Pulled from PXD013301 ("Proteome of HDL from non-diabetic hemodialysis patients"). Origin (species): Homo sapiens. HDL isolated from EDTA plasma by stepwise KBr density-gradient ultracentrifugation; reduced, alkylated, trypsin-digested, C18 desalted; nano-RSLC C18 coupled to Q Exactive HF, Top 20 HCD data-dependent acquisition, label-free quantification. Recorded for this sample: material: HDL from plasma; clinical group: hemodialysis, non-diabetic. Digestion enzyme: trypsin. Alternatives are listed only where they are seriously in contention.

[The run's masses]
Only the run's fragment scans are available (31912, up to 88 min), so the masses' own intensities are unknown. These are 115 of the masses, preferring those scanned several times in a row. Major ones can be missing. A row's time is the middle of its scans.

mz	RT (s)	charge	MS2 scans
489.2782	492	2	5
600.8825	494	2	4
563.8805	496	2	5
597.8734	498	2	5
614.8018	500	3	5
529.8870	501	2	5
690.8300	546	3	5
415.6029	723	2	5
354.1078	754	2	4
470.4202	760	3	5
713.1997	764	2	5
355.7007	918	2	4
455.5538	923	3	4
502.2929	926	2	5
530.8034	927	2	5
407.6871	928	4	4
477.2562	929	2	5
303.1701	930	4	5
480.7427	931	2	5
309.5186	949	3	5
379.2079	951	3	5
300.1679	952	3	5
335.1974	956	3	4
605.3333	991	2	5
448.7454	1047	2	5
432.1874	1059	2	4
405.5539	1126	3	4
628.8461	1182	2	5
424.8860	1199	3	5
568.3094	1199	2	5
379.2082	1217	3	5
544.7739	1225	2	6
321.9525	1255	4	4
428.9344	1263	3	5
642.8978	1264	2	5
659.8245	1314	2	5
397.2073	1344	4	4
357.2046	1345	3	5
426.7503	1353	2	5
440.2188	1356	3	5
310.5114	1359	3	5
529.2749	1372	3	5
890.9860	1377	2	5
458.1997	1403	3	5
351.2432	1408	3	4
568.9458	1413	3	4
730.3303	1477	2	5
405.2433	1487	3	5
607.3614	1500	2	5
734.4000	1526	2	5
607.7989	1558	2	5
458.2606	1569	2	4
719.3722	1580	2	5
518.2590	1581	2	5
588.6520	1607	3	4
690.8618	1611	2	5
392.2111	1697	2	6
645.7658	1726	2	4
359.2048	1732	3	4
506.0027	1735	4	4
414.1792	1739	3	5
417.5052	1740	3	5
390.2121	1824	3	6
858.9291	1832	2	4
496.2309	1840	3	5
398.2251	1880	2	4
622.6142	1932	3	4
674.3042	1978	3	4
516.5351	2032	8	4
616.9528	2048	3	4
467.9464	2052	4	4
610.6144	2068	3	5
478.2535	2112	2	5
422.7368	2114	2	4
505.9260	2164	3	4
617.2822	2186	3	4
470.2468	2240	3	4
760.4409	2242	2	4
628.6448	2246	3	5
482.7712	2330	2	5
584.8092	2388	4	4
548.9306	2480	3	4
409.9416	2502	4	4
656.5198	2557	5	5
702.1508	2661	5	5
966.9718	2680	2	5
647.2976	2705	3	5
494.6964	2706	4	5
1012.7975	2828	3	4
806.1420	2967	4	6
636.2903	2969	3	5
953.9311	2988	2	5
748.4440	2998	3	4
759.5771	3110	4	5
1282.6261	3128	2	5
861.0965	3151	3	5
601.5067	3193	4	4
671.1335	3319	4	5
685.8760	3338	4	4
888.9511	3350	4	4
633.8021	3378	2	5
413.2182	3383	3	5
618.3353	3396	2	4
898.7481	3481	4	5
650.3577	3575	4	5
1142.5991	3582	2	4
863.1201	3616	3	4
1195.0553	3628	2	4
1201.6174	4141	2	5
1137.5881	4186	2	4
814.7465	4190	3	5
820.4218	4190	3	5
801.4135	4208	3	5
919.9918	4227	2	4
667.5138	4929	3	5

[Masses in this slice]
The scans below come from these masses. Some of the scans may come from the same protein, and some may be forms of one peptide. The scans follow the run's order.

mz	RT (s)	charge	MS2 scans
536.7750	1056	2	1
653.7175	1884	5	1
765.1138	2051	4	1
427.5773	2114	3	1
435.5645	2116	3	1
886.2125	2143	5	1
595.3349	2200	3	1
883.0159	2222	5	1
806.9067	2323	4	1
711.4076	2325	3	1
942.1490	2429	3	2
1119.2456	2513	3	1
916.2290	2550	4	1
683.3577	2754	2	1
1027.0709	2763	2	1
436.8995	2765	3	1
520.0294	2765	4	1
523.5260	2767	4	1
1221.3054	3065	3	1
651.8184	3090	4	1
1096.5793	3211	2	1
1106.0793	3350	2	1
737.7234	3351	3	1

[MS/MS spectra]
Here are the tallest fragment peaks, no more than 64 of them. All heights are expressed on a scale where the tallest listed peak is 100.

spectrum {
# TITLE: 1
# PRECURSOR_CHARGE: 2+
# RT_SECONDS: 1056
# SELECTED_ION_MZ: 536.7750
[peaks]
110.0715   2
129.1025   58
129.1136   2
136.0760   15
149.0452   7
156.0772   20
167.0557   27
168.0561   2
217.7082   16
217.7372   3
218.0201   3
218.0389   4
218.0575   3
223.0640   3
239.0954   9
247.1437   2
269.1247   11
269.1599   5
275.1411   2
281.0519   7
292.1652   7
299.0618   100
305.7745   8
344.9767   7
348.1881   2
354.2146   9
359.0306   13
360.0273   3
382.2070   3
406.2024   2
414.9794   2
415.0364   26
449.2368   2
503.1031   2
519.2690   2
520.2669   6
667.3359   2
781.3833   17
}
Candidates:
* YKNFATSNK	90%
Source protein: Apolipoprotein B-100 (APOB, P04114)
Explained peaks: 129.1025 (y1-H2O); 136.0760 (Imm-Y); 275.1411 (b2-NH3); 292.1652 (b2); 348.1881 (y3); 406.2024 (b3); 449.2368 (y4); 520.2669 (y5); 667.3359 (y6); 781.3833 (y7)

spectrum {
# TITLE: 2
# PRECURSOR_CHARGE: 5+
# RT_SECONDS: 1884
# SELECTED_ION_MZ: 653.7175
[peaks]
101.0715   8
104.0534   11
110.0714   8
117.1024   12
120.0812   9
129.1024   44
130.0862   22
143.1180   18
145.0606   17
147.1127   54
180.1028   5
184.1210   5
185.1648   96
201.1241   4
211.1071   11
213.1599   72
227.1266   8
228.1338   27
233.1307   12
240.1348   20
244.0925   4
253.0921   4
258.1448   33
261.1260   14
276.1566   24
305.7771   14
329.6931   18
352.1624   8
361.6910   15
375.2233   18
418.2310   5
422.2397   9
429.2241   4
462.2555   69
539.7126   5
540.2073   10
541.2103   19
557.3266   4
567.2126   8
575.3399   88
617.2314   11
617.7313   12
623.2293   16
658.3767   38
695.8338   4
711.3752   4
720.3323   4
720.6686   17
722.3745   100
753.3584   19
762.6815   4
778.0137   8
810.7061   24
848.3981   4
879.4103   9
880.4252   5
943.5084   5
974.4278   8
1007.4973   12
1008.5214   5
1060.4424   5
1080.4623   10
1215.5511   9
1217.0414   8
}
Candidates:
* VLVDHFGYTKDDKHEQDMVN(+0.98)GIM(+15.99)LSVEK	80%
Source protein: Apolipoprotein B-100 (APOB, P04114), if the peptide is right
Explained peaks: 101.0715 (Imm-Q); 104.0534 (Imm-M); 110.0714 (Imm-H); 120.0812 (Imm-F); 129.1024 (y1-H2O); 130.0862 (y1-NH3); 147.1127 (y1); 185.1648 (a2); 201.1241 (internal LS); 213.1599 (b2); 233.1307 (internal IM(+15.99)-CO); 244.0925 (internal QD); 253.0921 (internal DH); 258.1448 (y2-H2O); 261.1260 (internal IM(+15.99)); 276.1566 (y2); 329.6931 (y6-CH4SO++); 352.1624 (internal VDH); 361.6910 (y6++); 375.2233 (y3); 418.2310 (y7++); 462.2555 (y4); 557.3266 (y5-H2O); 575.3399 (y5); 658.3767 (y6-CH4SO); 695.8338 (b12++); 711.3752 (b6); 720.3323 (b18+++); 722.3745 (y6); 753.3584 (b19+++); 810.7061 (b21+++); 848.3981 (b22+++); 943.5084 (y9-CH4SO); 1007.4973 (y9); 1215.5511 (b21++)

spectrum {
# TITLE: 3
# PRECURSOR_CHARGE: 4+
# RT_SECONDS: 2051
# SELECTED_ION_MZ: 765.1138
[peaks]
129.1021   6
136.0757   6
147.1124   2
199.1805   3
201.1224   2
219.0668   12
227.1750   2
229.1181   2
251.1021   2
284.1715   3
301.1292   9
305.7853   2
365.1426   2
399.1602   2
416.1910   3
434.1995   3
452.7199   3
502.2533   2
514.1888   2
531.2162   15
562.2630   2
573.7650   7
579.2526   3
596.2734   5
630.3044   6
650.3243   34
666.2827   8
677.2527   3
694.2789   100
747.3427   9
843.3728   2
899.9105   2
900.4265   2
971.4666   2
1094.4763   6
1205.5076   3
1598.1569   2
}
Candidates:
* YHMKADSVVDLLSYNVQGSGETTYDHK	90%
Source protein: Apolipoprotein B-100 (APOB, P04114)
Explained peaks: 129.1021 (y1-H2O); 136.0757 (Imm-Y); 147.1124 (y1); 284.1715 (y2); 301.1292 (b2); 365.1426 (internal SYN); 562.2630 (y4); 573.7650 (b10++); 630.3044 (b11++); 843.3728 (y15++); 899.9105 (y16++); 1094.4763 (y10); 1205.5076 (y11-NH3)

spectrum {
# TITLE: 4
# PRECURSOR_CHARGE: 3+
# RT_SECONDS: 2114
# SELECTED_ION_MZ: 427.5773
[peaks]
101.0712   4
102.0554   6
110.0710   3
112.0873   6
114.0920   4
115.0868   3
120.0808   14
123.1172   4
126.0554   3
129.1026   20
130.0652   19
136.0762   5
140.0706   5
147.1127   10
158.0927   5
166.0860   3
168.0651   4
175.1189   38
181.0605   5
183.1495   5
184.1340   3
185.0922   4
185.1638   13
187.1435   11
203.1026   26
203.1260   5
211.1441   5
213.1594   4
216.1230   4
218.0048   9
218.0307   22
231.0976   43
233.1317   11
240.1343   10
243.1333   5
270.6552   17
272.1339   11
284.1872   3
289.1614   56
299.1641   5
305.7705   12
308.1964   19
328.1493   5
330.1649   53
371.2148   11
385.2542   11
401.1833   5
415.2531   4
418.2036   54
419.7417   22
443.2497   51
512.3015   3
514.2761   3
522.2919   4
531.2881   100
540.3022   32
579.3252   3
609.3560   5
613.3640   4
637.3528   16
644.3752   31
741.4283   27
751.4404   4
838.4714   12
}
Candidates:
* TEVIPPLIENR	99%
Source protein: Apolipoprotein B-100 (APOB, P04114)
Explained peaks: 102.0554 (Imm-E); 112.0873 (Imm-R-NH3); 158.0927 (y1-NH3); 175.1189 (y1); 183.1495 (internal IP-CO); 185.1638 (internal VI-CO); 203.1026 (a2); 211.1441 (internal IP); 213.1594 (internal VI); 231.0976 (b2); 243.1333 (internal IE); 272.1339 (y2-NH3); 289.1614 (y2); 308.1964 (internal IPP); 330.1649 (b3); 371.2148 (y6++); 415.2531 (a4); 418.2036 (y3); 419.7417 (y7++); 443.2497 (b4); 522.2919 (b5-H2O); 531.2881 (y4); 540.3022 (b5); 609.3560 (a6); 637.3528 (b6); 644.3752 (y5); 741.4283 (y6); 838.4714 (y7)

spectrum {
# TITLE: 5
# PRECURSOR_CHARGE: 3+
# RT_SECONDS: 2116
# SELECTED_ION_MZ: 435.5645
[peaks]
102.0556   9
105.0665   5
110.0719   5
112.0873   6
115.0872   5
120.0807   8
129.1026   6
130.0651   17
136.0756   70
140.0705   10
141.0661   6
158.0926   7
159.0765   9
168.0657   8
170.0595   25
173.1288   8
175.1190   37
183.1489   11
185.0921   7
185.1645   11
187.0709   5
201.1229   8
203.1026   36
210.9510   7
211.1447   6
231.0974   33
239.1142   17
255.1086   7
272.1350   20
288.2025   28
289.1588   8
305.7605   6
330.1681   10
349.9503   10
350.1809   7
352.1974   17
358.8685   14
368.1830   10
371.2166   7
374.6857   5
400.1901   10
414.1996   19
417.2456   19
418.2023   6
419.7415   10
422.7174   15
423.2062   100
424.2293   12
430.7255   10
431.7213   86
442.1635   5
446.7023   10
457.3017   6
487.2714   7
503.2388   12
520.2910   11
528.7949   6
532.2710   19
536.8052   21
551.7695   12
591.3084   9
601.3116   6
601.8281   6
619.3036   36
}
Relative to scan 4, the neutral mass is about 23.96 Da heavier. Shared peaks include that scan's b2, b3, y1 and y2. Moved by the same mass, divided by the ion's charge: scan 4's y3 to 442.1635, y7++ to 431.7213.
Candidates:
* TEVIPPLIENR with an aluminium ion in place of three protons (+23.958 Da); the site is not settled	90%
Source protein: Apolipoprotein B-100 (APOB, P04114)
Explained peaks: 102.0556 (Imm-E); 112.0873 (Imm-R-NH3); 158.0926 (y1-NH3); 175.1190 (y1); 203.1026 (a2); 231.0974 (b2); 272.1350 (y2-NH3); 289.1588 (y2); 330.1681 (b3); 358.8685 (y9+++); 374.6857 (y6-NH3++); 422.7174 (y7-H2O++); 423.2062 (y7-NH3++); 431.7213 (y7++); 442.1635 (y3); 528.7949 (y9-H2O++)

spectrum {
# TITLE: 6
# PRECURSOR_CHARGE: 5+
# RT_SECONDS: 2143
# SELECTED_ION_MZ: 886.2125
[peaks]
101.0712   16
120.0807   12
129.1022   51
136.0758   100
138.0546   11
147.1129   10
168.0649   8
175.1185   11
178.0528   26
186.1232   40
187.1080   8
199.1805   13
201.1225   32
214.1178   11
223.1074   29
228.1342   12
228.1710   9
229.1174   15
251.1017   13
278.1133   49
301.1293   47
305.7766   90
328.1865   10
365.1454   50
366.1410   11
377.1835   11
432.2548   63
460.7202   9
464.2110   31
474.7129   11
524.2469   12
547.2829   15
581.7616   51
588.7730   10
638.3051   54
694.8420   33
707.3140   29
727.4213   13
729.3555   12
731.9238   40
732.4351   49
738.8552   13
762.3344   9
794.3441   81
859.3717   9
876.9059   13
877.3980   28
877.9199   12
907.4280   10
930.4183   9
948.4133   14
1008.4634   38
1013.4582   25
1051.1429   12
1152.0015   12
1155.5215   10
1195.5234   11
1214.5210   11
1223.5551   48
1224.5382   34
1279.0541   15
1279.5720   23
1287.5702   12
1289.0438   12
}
Candidates:
* YHM(+15.99)KADSVVDLLSYN(+0.98)VQGSGETTYDHKNTFTLSC(+57.02)DGSLR selected as M+1	50%
* YHM(+15.99)KADSVVDLLSYNVQGSGETTYDHKNTFTLSC(+57.02)DGSLR selected as M+2	30%
* YHM(+15.99)KADSVVDLLSYNVQGSGETTYDHKN(+0.98)TFTLSC(+57.02)DGSLR selected as M+1	5%
Source protein: Apolipoprotein B-100 (APOB, P04114)
Explained peaks for the leading candidate: 101.0712 (Imm-Q); 120.0807 (Imm-F); 136.0758 (Imm-Y); 175.1185 (y1); 187.1080 (internal SV); 201.1225 (internal LS); 223.1074 (internal SY-CO); 228.1342 (internal VQ); 229.1174 (internal DL); 251.1017 (internal SY); 301.1293 (b2); 328.1865 (internal VDL); 432.2548 (y4); 464.2110 (internal NTFT); 474.7129 (b8++); 524.2469 (b9++); 547.2829 (y5); 581.7616 (b10++); 638.3051 (b11++); 694.8420 (b12++); 707.3140 (y6); 729.3555 (b13-H2O++); 762.3344 (b6); 794.3441 (y7); 877.3980 (b15++); 907.4280 (y8); 930.4183 (b8-H2O); 948.4133 (b8); 1008.4634 (y9); 1013.4582 (y27+++); 1051.1429 (y28+++); 1223.5551 (y22++); 1279.0541 (y23-NH3++); 1287.5702 (y23++)

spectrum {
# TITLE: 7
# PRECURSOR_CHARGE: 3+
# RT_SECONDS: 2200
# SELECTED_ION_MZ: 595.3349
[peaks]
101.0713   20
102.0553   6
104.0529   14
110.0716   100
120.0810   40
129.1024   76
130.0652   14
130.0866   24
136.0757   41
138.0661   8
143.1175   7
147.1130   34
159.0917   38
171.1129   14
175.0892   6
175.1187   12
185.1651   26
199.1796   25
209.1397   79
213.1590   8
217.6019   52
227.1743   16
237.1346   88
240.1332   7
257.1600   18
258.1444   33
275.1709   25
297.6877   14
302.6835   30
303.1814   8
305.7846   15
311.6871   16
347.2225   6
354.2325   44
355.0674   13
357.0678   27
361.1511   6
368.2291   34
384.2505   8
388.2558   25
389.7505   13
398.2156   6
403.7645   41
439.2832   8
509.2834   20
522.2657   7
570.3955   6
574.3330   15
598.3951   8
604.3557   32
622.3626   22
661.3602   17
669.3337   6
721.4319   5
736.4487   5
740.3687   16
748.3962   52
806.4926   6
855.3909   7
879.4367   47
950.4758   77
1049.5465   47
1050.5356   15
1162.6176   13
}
Candidates:
* HVGSKLIVAMSSWLQK	99%
Source protein: Apolipoprotein B-100 (APOB, P04114)
Explained peaks: 101.0713 (Imm-Q); 104.0529 (Imm-M); 110.0716 (Imm-H); 129.1024 (y1-H2O); 130.0866 (y1-NH3); 143.1175 (internal VA-CO); 147.1130 (y1); 159.0917 (Imm-W); 171.1129 (internal VA); 185.1651 (internal IV-CO); 199.1796 (internal LI-CO); 209.1397 (a2); 213.1590 (internal IV); 227.1743 (internal LI); 237.1346 (b2); 257.1600 (y2-H2O); 258.1444 (y2-NH3); 275.1709 (y2); 302.6835 (b6-H2O++); 311.6871 (b6++); 361.1511 (internal SSW); 368.2291 (b7++); 388.2558 (y3); 509.2834 (b5); 574.3330 (y4); 604.3557 (b6-H2O); 622.3626 (b6); 661.3602 (y5); 748.3962 (y6); 879.4367 (y7); 950.4758 (y8); 1049.5465 (y9); 1162.6176 (y10)

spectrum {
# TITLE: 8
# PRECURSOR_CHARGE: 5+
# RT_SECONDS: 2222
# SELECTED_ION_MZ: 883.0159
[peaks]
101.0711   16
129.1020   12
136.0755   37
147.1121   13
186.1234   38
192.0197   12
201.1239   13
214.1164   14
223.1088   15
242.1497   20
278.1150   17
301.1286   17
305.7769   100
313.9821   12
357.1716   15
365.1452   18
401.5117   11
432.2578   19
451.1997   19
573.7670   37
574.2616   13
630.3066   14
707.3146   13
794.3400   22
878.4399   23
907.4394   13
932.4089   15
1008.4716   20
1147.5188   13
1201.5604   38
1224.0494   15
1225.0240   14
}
Candidates:
* YHMKADSVVDLLSYNVQGSGETTYDHKNTFTLSC(+57.02)DGSLR selected as M+2	50%
* YHMKADSVVDLLSYNVQGSGETTYDHKN(+0.98)TFTLSC(+57.02)DGSLR selected as M+1	5%
Source protein: Apolipoprotein B-100 (APOB, P04114), if the peptide is right
Explained peaks for the leading candidate: 101.0711 (Imm-Q); 136.0755 (Imm-Y); 301.1286 (b2); 365.1452 (internal SYN); 432.2578 (y4); 573.7670 (b10++); 630.3066 (b11++); 707.3146 (y6); 794.3400 (y7); 907.4394 (y8); 1008.4716 (y9); 1147.5188 (b21++)

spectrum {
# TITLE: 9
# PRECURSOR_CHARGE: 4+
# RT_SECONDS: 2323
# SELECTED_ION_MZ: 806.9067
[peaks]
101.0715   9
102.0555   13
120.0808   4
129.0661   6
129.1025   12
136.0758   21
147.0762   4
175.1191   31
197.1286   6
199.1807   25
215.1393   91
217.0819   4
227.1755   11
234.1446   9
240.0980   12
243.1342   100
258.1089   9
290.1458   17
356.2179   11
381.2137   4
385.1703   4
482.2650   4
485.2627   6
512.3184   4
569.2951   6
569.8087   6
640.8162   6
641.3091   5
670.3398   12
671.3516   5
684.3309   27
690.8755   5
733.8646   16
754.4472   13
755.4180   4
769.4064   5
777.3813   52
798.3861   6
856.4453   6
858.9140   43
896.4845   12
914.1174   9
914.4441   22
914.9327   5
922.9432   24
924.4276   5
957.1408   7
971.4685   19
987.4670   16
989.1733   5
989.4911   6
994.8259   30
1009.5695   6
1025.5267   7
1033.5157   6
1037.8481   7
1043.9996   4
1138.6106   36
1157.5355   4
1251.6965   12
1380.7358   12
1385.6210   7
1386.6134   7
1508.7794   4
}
Candidates:
* LELELRPTGEIEQYSVSATYELQREDR	99%
Source protein: Apolipoprotein B-100 (APOB, P04114)
Explained peaks: 101.0715 (Imm-Q); 102.0555 (Imm-E); 136.0758 (Imm-Y); 175.1191 (y1); 215.1393 (a2); 240.0980 (internal EQ-H2O); 243.1342 (b2); 258.1089 (internal EQ); 290.1458 (y2); 356.2179 (b3); 385.1703 (internal PTGE); 485.2627 (b4); 512.3184 (internal LELR); 569.8087 (b10++); 640.8162 (y10++); 684.3309 (y11++); 690.8755 (b12++); 733.8646 (y12++); 754.4472 (b6); 777.3813 (y13++); 858.9140 (y14++); 914.1174 (y23+++); 914.4441 (y23+++ isotope); 922.9432 (y15++); 957.1408 (y24+++); 987.4670 (y16++); 994.8259 (y25+++); 1009.5695 (b9); 1037.8481 (y26+++); 1043.9996 (y17++); 1138.6106 (b10); 1251.6965 (b11); 1380.7358 (b12)

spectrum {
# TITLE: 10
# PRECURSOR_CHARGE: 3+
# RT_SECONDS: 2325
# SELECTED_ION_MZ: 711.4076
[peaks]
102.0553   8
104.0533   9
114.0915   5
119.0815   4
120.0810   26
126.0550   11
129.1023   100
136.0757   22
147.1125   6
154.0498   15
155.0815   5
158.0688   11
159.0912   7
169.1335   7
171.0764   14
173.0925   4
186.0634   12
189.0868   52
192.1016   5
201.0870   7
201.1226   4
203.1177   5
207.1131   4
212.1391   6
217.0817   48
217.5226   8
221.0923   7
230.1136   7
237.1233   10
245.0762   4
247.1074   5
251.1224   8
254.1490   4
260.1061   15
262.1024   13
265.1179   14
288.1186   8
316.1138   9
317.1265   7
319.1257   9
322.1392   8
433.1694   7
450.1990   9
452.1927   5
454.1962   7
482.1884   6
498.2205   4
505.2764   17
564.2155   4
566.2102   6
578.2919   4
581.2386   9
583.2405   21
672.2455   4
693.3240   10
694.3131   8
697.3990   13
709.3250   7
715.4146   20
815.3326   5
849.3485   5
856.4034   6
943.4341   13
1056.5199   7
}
Candidates:
* YTLNKNSLKIEIPLPFGGK	60%
Source protein: Apolipoprotein B-100 (APOB, P04114), if the peptide is right
Explained peaks: 102.0553 (Imm-E); 120.0810 (Imm-F); 129.1023 (y1-H2O); 136.0757 (Imm-Y); 147.1125 (y1); 237.1233 (a2); 247.1074 (b2-H2O); 265.1179 (b2); 505.2764 (y5); 715.4146 (y7)

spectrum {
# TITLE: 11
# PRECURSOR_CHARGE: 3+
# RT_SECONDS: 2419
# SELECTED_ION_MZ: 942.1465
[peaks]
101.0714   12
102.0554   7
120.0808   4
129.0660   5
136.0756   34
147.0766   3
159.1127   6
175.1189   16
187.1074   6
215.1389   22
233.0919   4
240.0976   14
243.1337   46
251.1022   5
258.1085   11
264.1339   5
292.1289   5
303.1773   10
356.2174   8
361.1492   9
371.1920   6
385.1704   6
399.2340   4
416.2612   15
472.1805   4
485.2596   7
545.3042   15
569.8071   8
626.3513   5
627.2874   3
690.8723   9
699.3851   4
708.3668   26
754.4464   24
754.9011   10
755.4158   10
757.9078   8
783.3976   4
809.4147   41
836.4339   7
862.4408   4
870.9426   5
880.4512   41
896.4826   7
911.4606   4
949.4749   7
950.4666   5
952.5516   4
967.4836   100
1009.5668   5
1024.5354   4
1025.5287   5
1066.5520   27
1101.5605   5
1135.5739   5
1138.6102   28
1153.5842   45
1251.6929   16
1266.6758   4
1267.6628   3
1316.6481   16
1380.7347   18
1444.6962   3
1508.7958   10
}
Against scan 9, the neutral mass is about 400.18 Da lighter. The peaks in common include that scan's b6, b9, b10, b10++, b11, b12, b12++ and y1.
Candidates:
* LELELRPTGEIEQYSVSATYELQR	99%
Source protein: Apolipoprotein B-100 (APOB, P04114)
Explained peaks: 101.0714 (Imm-Q); 102.0554 (Imm-E); 136.0756 (Imm-Y); 159.1127 (internal SV-CO); 175.1189 (y1); 187.1074 (internal SV); 215.1389 (a2); 233.0919 (internal YS-H2O); 240.0976 (internal EQ-H2O); 243.1337 (b2); 251.1022 (internal YS); 258.1085 (internal EQ); 264.1339 (internal QY-CO); 292.1289 (internal QY); 303.1773 (y2); 356.2174 (b3); 371.1920 (internal IEQ); 385.1704 (internal PTGE); 399.2340 (y3-NH3); 416.2612 (y3); 485.2596 (b4); 545.3042 (y4); 569.8071 (b10++); 626.3513 (b11++); 690.8723 (b12++); 708.3668 (y5); 754.4464 (b6); 754.9011 (b13++); 809.4147 (y6); 836.4339 (b14++); 862.4408 (y7-H2O); 870.9426 (b15-H2O++); 880.4512 (y7); 949.4749 (y8-H2O); 952.5516 (b8); 967.4836 (y8); 1009.5668 (b9); 1066.5520 (y9); 1135.5739 (y10-H2O); 1138.6102 (b10); 1153.5842 (y10); 1251.6929 (b11); 1316.6481 (y11); 1380.7347 (b12); 1444.6962 (y12); 1508.7958 (b13)

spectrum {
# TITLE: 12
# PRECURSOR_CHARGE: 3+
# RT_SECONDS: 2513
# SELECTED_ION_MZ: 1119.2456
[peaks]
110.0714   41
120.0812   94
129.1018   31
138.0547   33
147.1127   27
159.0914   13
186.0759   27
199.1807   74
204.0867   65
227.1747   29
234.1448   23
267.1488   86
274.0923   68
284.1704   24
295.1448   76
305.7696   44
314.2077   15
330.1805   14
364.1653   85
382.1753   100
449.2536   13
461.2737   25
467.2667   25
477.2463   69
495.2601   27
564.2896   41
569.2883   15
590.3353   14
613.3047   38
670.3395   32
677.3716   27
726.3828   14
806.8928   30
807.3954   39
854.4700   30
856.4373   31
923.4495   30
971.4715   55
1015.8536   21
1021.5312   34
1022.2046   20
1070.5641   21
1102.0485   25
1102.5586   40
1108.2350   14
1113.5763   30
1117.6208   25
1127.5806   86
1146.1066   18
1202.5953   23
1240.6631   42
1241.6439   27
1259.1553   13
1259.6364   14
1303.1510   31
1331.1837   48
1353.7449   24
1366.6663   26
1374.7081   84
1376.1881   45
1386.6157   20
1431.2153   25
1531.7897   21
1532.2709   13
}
Candidates:
* FFSLLSGSLNSHGLELNADILGTDKINSGAHK	99%
Source protein: Apolipoprotein B-100 (APOB, P04114)
Explained peaks: 110.0714 (Imm-H); 120.0812 (Imm-F); 129.1018 (y1-H2O); 147.1127 (y1); 199.1807 (internal LL-CO); 227.1747 (internal LL); 267.1488 (a2); 284.1704 (y2); 295.1448 (b2); 314.2077 (internal SLL); 364.1653 (b3-H2O); 382.1753 (b3); 461.2737 (internal FSLL); 467.2667 (a4); 477.2463 (b4-H2O); 495.2601 (b4); 564.2896 (y11++); 590.3353 (b5-H2O); 613.3047 (y6); 677.3716 (y13++); 726.3828 (y7); 854.4700 (y8); 1070.5641 (y10); 1113.5763 (precursor-NH3+++); 1127.5806 (y11); 1202.5953 (y23++); 1240.6631 (y12); 1259.1553 (y24++); 1331.1837 (y26++); 1353.7449 (y13); 1374.7081 (y27++); 1431.2153 (y28++)

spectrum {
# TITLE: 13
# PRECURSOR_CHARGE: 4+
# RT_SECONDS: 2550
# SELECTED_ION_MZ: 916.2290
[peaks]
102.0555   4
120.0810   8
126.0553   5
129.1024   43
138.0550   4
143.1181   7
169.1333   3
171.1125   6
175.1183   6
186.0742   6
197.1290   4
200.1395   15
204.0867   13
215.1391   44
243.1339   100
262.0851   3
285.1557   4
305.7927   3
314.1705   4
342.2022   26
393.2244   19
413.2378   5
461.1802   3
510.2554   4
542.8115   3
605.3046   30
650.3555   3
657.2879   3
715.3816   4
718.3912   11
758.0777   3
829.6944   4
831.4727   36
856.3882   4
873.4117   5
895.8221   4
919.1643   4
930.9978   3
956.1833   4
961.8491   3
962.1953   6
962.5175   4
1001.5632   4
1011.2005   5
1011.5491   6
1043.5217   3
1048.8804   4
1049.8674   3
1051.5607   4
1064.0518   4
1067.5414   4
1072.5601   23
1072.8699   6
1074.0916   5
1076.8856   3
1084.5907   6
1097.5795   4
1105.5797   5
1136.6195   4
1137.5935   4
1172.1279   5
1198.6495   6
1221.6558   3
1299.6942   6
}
Candidates: unassigned

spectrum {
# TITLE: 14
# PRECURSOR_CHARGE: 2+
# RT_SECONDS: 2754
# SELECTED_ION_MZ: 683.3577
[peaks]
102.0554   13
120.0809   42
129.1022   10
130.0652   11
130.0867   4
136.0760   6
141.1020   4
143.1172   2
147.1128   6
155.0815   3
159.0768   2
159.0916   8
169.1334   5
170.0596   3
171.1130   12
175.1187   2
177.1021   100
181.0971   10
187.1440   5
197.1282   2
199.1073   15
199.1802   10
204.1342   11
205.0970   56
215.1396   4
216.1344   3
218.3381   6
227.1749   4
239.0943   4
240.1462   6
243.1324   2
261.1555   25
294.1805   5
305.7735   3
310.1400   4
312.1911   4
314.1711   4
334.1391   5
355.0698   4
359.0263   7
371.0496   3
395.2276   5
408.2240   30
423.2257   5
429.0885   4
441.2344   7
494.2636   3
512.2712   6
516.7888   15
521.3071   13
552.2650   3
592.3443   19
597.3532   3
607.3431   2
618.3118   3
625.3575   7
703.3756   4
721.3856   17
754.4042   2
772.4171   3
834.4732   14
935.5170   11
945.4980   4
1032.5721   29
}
Candidates: unassigned

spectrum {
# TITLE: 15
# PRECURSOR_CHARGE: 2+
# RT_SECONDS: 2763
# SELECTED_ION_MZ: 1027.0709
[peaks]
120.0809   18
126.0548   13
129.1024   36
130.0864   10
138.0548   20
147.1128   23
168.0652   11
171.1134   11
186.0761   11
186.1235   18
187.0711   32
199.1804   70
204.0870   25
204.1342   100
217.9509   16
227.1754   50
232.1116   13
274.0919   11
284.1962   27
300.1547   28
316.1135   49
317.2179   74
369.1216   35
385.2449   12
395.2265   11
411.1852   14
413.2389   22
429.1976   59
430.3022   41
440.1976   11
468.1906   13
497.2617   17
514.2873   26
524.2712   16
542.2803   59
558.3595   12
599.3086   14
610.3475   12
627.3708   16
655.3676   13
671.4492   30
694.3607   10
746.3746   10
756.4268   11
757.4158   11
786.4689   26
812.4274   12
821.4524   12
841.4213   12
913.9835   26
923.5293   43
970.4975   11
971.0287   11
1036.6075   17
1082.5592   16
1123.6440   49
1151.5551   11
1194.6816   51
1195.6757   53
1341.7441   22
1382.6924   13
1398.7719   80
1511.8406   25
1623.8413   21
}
Candidates:
* ILGEELGFASLHDLQLLGK	99%
Source protein: Apolipoprotein B-100 (APOB, P04114)
Explained peaks: 120.0809 (Imm-F); 129.1024 (y1-H2O); 130.0864 (y1-NH3); 147.1128 (y1); 171.1134 (internal LG); 186.1235 (y2-H2O); 187.0711 (internal GE); 199.1804 (a2); 204.1342 (y2); 227.1754 (b2); 284.1962 (b3); 300.1547 (internal LGE); 316.1135 (internal GEE); 317.2179 (y3); 385.2449 (a4); 395.2265 (b4-H2O); 413.2389 (b4); 429.1976 (internal LGEE); 430.3022 (y4); 514.2873 (a5); 524.2712 (b5-H2O); 542.2803 (b5); 558.3595 (y5); 627.3708 (a6); 655.3676 (b6); 671.4492 (y6); 756.4268 (y14++); 786.4689 (y7); 812.4274 (b15++); 913.9835 (y17++); 923.5293 (y8); 1036.6075 (y9); 1123.6440 (y10); 1194.6816 (y11); 1195.6757 (y11 isotope); 1341.7441 (y12); 1382.6924 (b13); 1398.7719 (y13); 1511.8406 (y14); 1623.8413 (b15)

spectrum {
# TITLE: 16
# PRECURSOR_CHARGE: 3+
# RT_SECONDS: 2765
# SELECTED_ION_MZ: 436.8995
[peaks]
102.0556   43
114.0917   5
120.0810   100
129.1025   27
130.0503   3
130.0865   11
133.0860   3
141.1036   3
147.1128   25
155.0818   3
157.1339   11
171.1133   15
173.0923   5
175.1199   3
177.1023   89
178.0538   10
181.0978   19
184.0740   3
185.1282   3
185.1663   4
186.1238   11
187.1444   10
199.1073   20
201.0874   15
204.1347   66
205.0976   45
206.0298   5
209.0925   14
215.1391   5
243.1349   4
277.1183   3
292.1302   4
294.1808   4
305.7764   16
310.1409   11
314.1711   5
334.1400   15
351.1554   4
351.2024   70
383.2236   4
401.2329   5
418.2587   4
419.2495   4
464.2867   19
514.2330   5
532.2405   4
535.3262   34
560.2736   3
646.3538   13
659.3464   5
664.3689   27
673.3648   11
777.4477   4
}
Candidates:
* GFEPTLEALFGK	99%
Source protein: Apolipoprotein B-100 (APOB, P04114)
Explained peaks: 102.0556 (Imm-E); 120.0810 (Imm-F); 129.1025 (y1-H2O); 130.0865 (y1-NH3); 147.1128 (y1); 157.1339 (internal AL-CO); 171.1133 (internal PT-CO); 173.0923 (internal EA-CO); 177.1023 (a2); 181.0978 (internal PT-H2O); 185.1282 (internal AL); 186.1238 (y2-H2O); 187.1444 (internal TL-CO); 199.1073 (internal PT); 201.0874 (internal EA); 204.1347 (y2); 205.0976 (b2); 215.1391 (internal TL); 243.1349 (internal LE); 277.1183 (internal FE); 314.1711 (internal LEA); 334.1400 (b3); 351.2024 (y3); 464.2867 (y4); 514.2330 (b5-H2O); 532.2405 (b5); 535.3262 (y5); 646.3538 (y6-H2O); 664.3689 (y6); 777.4477 (y7)

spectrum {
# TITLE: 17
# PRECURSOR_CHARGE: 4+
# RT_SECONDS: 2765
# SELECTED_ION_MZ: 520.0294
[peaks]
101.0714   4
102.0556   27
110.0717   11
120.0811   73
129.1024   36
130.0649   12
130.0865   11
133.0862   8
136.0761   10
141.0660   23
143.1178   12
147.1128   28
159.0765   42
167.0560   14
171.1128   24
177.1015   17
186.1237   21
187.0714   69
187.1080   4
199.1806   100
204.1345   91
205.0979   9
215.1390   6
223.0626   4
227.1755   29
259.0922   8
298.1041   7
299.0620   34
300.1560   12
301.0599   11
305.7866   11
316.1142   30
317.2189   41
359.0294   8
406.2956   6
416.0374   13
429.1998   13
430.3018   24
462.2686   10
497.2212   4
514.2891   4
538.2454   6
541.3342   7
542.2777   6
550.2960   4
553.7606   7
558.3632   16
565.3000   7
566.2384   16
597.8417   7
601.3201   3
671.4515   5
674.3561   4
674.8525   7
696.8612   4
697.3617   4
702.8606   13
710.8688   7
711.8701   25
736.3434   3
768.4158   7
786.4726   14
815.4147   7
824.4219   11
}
Candidates: no peptide assigned

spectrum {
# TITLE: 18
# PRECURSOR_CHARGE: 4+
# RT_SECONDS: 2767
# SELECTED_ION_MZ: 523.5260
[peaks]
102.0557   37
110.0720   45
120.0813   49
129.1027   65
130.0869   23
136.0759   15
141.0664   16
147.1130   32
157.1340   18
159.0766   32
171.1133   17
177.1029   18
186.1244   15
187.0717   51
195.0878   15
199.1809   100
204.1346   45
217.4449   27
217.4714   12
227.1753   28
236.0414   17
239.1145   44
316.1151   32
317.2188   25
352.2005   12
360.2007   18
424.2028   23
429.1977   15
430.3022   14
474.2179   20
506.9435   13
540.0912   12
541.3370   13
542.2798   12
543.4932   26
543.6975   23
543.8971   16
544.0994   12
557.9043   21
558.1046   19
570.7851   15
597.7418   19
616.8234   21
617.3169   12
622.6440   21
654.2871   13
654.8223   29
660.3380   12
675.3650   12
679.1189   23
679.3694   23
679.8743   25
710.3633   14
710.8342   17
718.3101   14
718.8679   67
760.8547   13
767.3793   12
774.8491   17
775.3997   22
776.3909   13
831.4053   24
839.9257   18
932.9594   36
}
Against scan 15, the neutral mass is about 37.95 Da heavier. Recurring here: scan 15's b2, b5, y1, y2, y3 and y4. Moved by the same mass, divided by the ion's charge: that scan's b15++ to 831.4053, y14++ to 775.3997, y17++ to 932.9594.
Candidates:
* ILGEELGFASLHDLQLLGK with a calcium ion in place of two protons (+37.947 Da) (unlocalised)	90%
Source protein: Apolipoprotein B-100 (APOB, P04114)
Explained peaks: 102.0557 (Imm-E); 110.0720 (Imm-H); 120.0813 (Imm-F); 129.1027 (y1-H2O); 130.0869 (y1-NH3); 141.0664 (internal AS-H2O); 147.1130 (y1); 159.0766 (internal AS); 171.1133 (internal LG); 186.1244 (y2-H2O); 187.0717 (internal GE); 199.1809 (a2); 204.1346 (y2); 227.1753 (b2); 316.1151 (internal GEE); 317.2188 (y3); 429.1977 (internal LGEE); 430.3022 (y4); 541.3370 (y5-NH3); 542.2798 (b5); 616.8234 (y11++); 710.3633 (y13-NH3++); 710.8342 (b13++); 718.8679 (y13++); 767.3793 (b14++); 775.3997 (y14++); 831.4053 (b15++); 839.9257 (y15++); 932.9594 (y17++)

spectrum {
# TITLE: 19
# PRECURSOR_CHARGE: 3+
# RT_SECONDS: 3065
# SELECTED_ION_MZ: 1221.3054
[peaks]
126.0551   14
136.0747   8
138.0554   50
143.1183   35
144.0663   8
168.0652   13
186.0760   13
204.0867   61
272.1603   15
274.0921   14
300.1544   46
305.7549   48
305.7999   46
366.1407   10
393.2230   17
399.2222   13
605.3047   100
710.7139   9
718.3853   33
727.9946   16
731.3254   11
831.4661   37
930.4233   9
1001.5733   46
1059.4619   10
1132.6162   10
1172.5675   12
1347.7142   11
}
Candidates:
* (+57.02)-LEVANM(+15.99)QAELVAKPSVSVEFVTNMGIIIPDFAR	35%
* LE(+57.02)VANM(+15.99)QAELVAKPSVSVEFVTNMGIIIPDFAR	5%
Source protein: Apolipoprotein B-100 (APOB, P04114), if the peptide is right
Explained peaks for the leading candidate: 143.1183 (a1); 272.1603 (a2); 300.1544 (b2); 393.2230 (y3); 399.2222 (b3); 605.3047 (y5); 718.3853 (y6); 731.3254 (b6); 831.4661 (y7); 930.4233 (b8); 1001.5733 (y9); 1059.4619 (b9); 1132.6162 (y10); 1172.5675 (b10); 1347.7142 (y12)

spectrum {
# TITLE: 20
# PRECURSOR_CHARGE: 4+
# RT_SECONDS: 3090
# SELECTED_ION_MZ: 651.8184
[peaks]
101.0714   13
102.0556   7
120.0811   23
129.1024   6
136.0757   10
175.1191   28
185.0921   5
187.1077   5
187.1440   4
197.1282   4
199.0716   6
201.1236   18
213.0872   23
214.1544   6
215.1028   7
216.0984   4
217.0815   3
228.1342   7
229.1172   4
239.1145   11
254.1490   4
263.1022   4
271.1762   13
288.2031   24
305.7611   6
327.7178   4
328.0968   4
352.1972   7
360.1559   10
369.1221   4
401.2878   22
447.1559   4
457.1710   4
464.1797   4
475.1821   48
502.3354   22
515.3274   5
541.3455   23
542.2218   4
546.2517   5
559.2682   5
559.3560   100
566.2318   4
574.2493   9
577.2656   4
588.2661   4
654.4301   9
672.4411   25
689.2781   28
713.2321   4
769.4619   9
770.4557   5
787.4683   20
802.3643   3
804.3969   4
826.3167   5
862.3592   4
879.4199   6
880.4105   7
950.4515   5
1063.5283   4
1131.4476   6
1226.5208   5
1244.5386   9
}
Candidates:
* QSM(+15.99)TLSSEVQIPDFDVDLGTILR with an aluminium ion in place of three protons (+23.958 Da); the site is not settled	90%
Source protein: Apolipoprotein B-100 (APOB, P04114)
Explained peaks: 101.0714 (a1); 120.0811 (Imm-F); 175.1191 (y1); 185.0921 (internal PD-CO); 187.1077 (internal DV-CO); 199.0716 (b2-NH3); 201.1236 (internal LS); 213.0872 (internal PD); 215.1028 (internal DV); 216.0984 (b2); 228.1342 (internal VQ); 229.1172 (internal DL); 263.1022 (internal DF); 271.1762 (y2-NH3); 288.2031 (y2); 327.7178 (y6-H2O++); 360.1559 (internal PDF); 401.2878 (y3); 447.1559 (b4-NH3); 464.1797 (b4); 475.1821 (internal PDFD); 502.3354 (y4); 541.3455 (y5-H2O); 559.3560 (y5); 574.2493 (internal PDFDV); 577.2656 (b5); 654.4301 (y6-H2O); 672.4411 (y6); 689.2781 (internal PDFDVD); 769.4619 (y7-H2O); 787.4683 (y7); 1131.4476 (b10); 1226.5208 (b11-H2O); 1244.5386 (b11)

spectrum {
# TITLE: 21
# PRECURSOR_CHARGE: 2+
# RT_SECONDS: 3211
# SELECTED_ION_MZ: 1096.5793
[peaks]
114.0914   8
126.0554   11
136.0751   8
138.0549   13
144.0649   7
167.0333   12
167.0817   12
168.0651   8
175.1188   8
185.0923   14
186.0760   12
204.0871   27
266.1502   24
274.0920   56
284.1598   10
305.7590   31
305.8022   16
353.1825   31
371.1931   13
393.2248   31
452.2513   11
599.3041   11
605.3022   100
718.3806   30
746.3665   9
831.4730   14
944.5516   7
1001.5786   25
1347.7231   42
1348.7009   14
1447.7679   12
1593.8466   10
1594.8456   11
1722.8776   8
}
Candidates:
* PSVSVEFVTNMGIIIPDFAR	99%
Source protein: Apolipoprotein B-100 (APOB, P04114)
Explained peaks: 167.0817 (b2-H2O); 175.1188 (y1); 185.0923 (b2); 266.1502 (b3-H2O); 284.1598 (b3); 353.1825 (b4-H2O); 371.1931 (b4); 393.2248 (y3); 452.2513 (b5-H2O); 599.3041 (b6); 605.3022 (y5); 718.3806 (a7); 746.3665 (b7); 831.4730 (y7); 944.5516 (y8); 1001.5786 (y9); 1593.8466 (y14); 1594.8456 (y14 isotope); 1722.8776 (y15)

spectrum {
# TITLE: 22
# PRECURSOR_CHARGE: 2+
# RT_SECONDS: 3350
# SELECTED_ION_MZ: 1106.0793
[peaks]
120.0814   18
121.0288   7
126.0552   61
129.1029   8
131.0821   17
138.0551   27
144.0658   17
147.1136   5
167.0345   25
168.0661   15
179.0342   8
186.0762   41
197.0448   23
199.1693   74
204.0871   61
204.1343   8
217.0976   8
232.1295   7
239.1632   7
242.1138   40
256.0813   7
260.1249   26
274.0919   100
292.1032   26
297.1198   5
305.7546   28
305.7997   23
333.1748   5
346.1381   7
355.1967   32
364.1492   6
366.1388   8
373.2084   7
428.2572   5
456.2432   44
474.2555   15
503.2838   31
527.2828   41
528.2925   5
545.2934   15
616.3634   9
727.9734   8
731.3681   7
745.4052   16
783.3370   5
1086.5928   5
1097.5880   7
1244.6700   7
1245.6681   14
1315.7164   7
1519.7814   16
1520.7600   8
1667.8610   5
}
Candidates:
* (+57.02)-TTLTAFGFASADLIEIGLEGK	75%
Source protein: Apolipoprotein B-100 (APOB, P04114), if the peptide is right
Explained peaks: 120.0814 (Imm-F); 129.1029 (y1-H2O); 131.0821 (a1); 147.1136 (y1); 204.1343 (y2); 232.1295 (a2); 242.1138 (b2-H2O); 260.1249 (b2); 333.1748 (y3); 355.1967 (b3-H2O); 373.2084 (b3); 428.2572 (y4-H2O); 456.2432 (b4-H2O); 474.2555 (b4); 503.2838 (y5); 527.2828 (b5-H2O); 545.2934 (b5); 616.3634 (y6); 731.3681 (b7-H2O); 745.4052 (y7); 1086.5928 (y10); 1097.5880 (precursor-NH3++); 1244.6700 (y12); 1315.7164 (y13); 1519.7814 (y15)

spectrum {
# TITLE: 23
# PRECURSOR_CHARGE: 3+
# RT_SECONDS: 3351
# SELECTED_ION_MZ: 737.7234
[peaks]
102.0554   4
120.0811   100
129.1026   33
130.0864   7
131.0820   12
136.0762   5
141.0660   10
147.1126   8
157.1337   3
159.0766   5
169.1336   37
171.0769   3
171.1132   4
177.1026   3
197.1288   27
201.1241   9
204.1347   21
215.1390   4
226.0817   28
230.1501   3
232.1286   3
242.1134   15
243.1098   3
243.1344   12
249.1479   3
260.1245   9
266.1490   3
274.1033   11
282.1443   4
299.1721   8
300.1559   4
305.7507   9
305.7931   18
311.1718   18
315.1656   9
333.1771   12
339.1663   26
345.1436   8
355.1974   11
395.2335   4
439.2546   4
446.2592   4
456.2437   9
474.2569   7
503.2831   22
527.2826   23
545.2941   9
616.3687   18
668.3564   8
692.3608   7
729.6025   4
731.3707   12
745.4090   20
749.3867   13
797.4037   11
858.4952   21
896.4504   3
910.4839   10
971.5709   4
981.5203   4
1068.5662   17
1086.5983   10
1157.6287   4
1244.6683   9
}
Candidates:
* (+57.02)-TTLTAFGFASADLIEIGLEGK	90%
Source protein: Apolipoprotein B-100 (APOB, P04114)
Explained peaks: 102.0554 (Imm-E); 120.0811 (Imm-F); 129.1026 (y1-H2O); 130.0864 (y1-NH3); 131.0820 (a1); 147.1126 (y1); 159.0766 (b1); 171.1132 (internal IG); 197.1288 (internal TL-H2O); 204.1347 (y2); 215.1390 (internal TL); 232.1286 (a2); 242.1134 (b2-H2O); 243.1344 (internal IE); 260.1245 (b2); 274.1033 (internal SAD); 300.1559 (internal ADL); 315.1656 (y3-H2O); 333.1771 (y3); 345.1436 (internal ASAD); 355.1974 (b3-H2O); 446.2592 (y4); 456.2437 (b4-H2O); 474.2569 (b4); 503.2831 (y5); 527.2826 (b5-H2O); 545.2941 (b5); 616.3687 (y6); 692.3608 (b6); 731.3707 (b7-H2O); 745.4090 (y7); 749.3867 (b7); 858.4952 (y8); 896.4504 (b8); 971.5709 (y9); 1086.5983 (y10); 1244.6683 (y12)

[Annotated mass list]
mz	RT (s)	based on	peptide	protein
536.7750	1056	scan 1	YKNFATSNK	APOB
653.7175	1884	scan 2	VLVDHFGYTKDDKHEQDMVN(+0.98)GIM(+15.99)LSVEK (uncertain)	APOB, if the peptide is right
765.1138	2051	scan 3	YHMKADSVVDLLSYNVQGSGETTYDHK	APOB
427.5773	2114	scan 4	TEVIPPLIENR	APOB
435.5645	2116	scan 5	TEVIPPLIENR and an aluminium ion in place of three protons (+23.958 Da), position not fixed by the fragments	APOB
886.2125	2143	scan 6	YHM(+15.99)KADSVVDLLSYN(+0.98)VQGSGETTYDHKNTFTLSC(+57.02)DGSLR selected as M+1 (uncertain)	APOB
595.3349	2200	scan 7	HVGSKLIVAMSSWLQK	APOB
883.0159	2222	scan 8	YHMKADSVVDLLSYNVQGSGETTYDHKNTFTLSC(+57.02)DGSLR selected as M+2 (uncertain)	APOB, if the peptide is right
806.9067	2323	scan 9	LELELRPTGEIEQYSVSATYELQREDR	APOB
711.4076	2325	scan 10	YTLNKNSLKIEIPLPFGGK (uncertain)	APOB, if the peptide is right
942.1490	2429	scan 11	LELELRPTGEIEQYSVSATYELQR	APOB
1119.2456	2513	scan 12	FFSLLSGSLNSHGLELNADILGTDKINSGAHK	APOB
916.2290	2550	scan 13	no label	-
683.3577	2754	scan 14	no label	-
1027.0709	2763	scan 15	ILGEELGFASLHDLQLLGK	APOB
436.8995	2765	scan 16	GFEPTLEALFGK	APOB
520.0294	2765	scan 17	no label	-
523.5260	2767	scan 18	ILGEELGFASLHDLQLLGK + a calcium ion in place of two protons (+37.947 Da) (site open)	APOB
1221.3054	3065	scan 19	(+57.02)-LEVANM(+15.99)QAELVAKPSVSVEFVTNMGIIIPDFAR (only a guess)	APOB, if the peptide is right
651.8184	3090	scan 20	QSM(+15.99)TLSSEVQIPDFDVDLGTILR with an aluminium ion in place of three protons (+23.958 Da); the site is not settled	APOB
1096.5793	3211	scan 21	PSVSVEFVTNMGIIIPDFAR	APOB
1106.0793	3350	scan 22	(+57.02)-TTLTAFGFASADLIEIGLEGK (uncertain)	APOB, if the peptide is right
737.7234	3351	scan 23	(+57.02)-TTLTAFGFASADLIEIGLEGK	APOB

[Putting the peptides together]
- Scans 1, 3, 4, 5, 6, 7, 9, 11, 12, 15, 16, 18, 20, 21 and 23: 13 peptides of Apolipoprotein B-100 (APOB, P04114). These scans cover residues 675-707, 779-797, 877-896, 950-960, 1001-1027, 1056-1078, 1225-1240, 1389-1427, 1578-1586 and 1611-1642 of its 4563 residues. Scans 2, 8, 10, 19 and 22 may belong here too.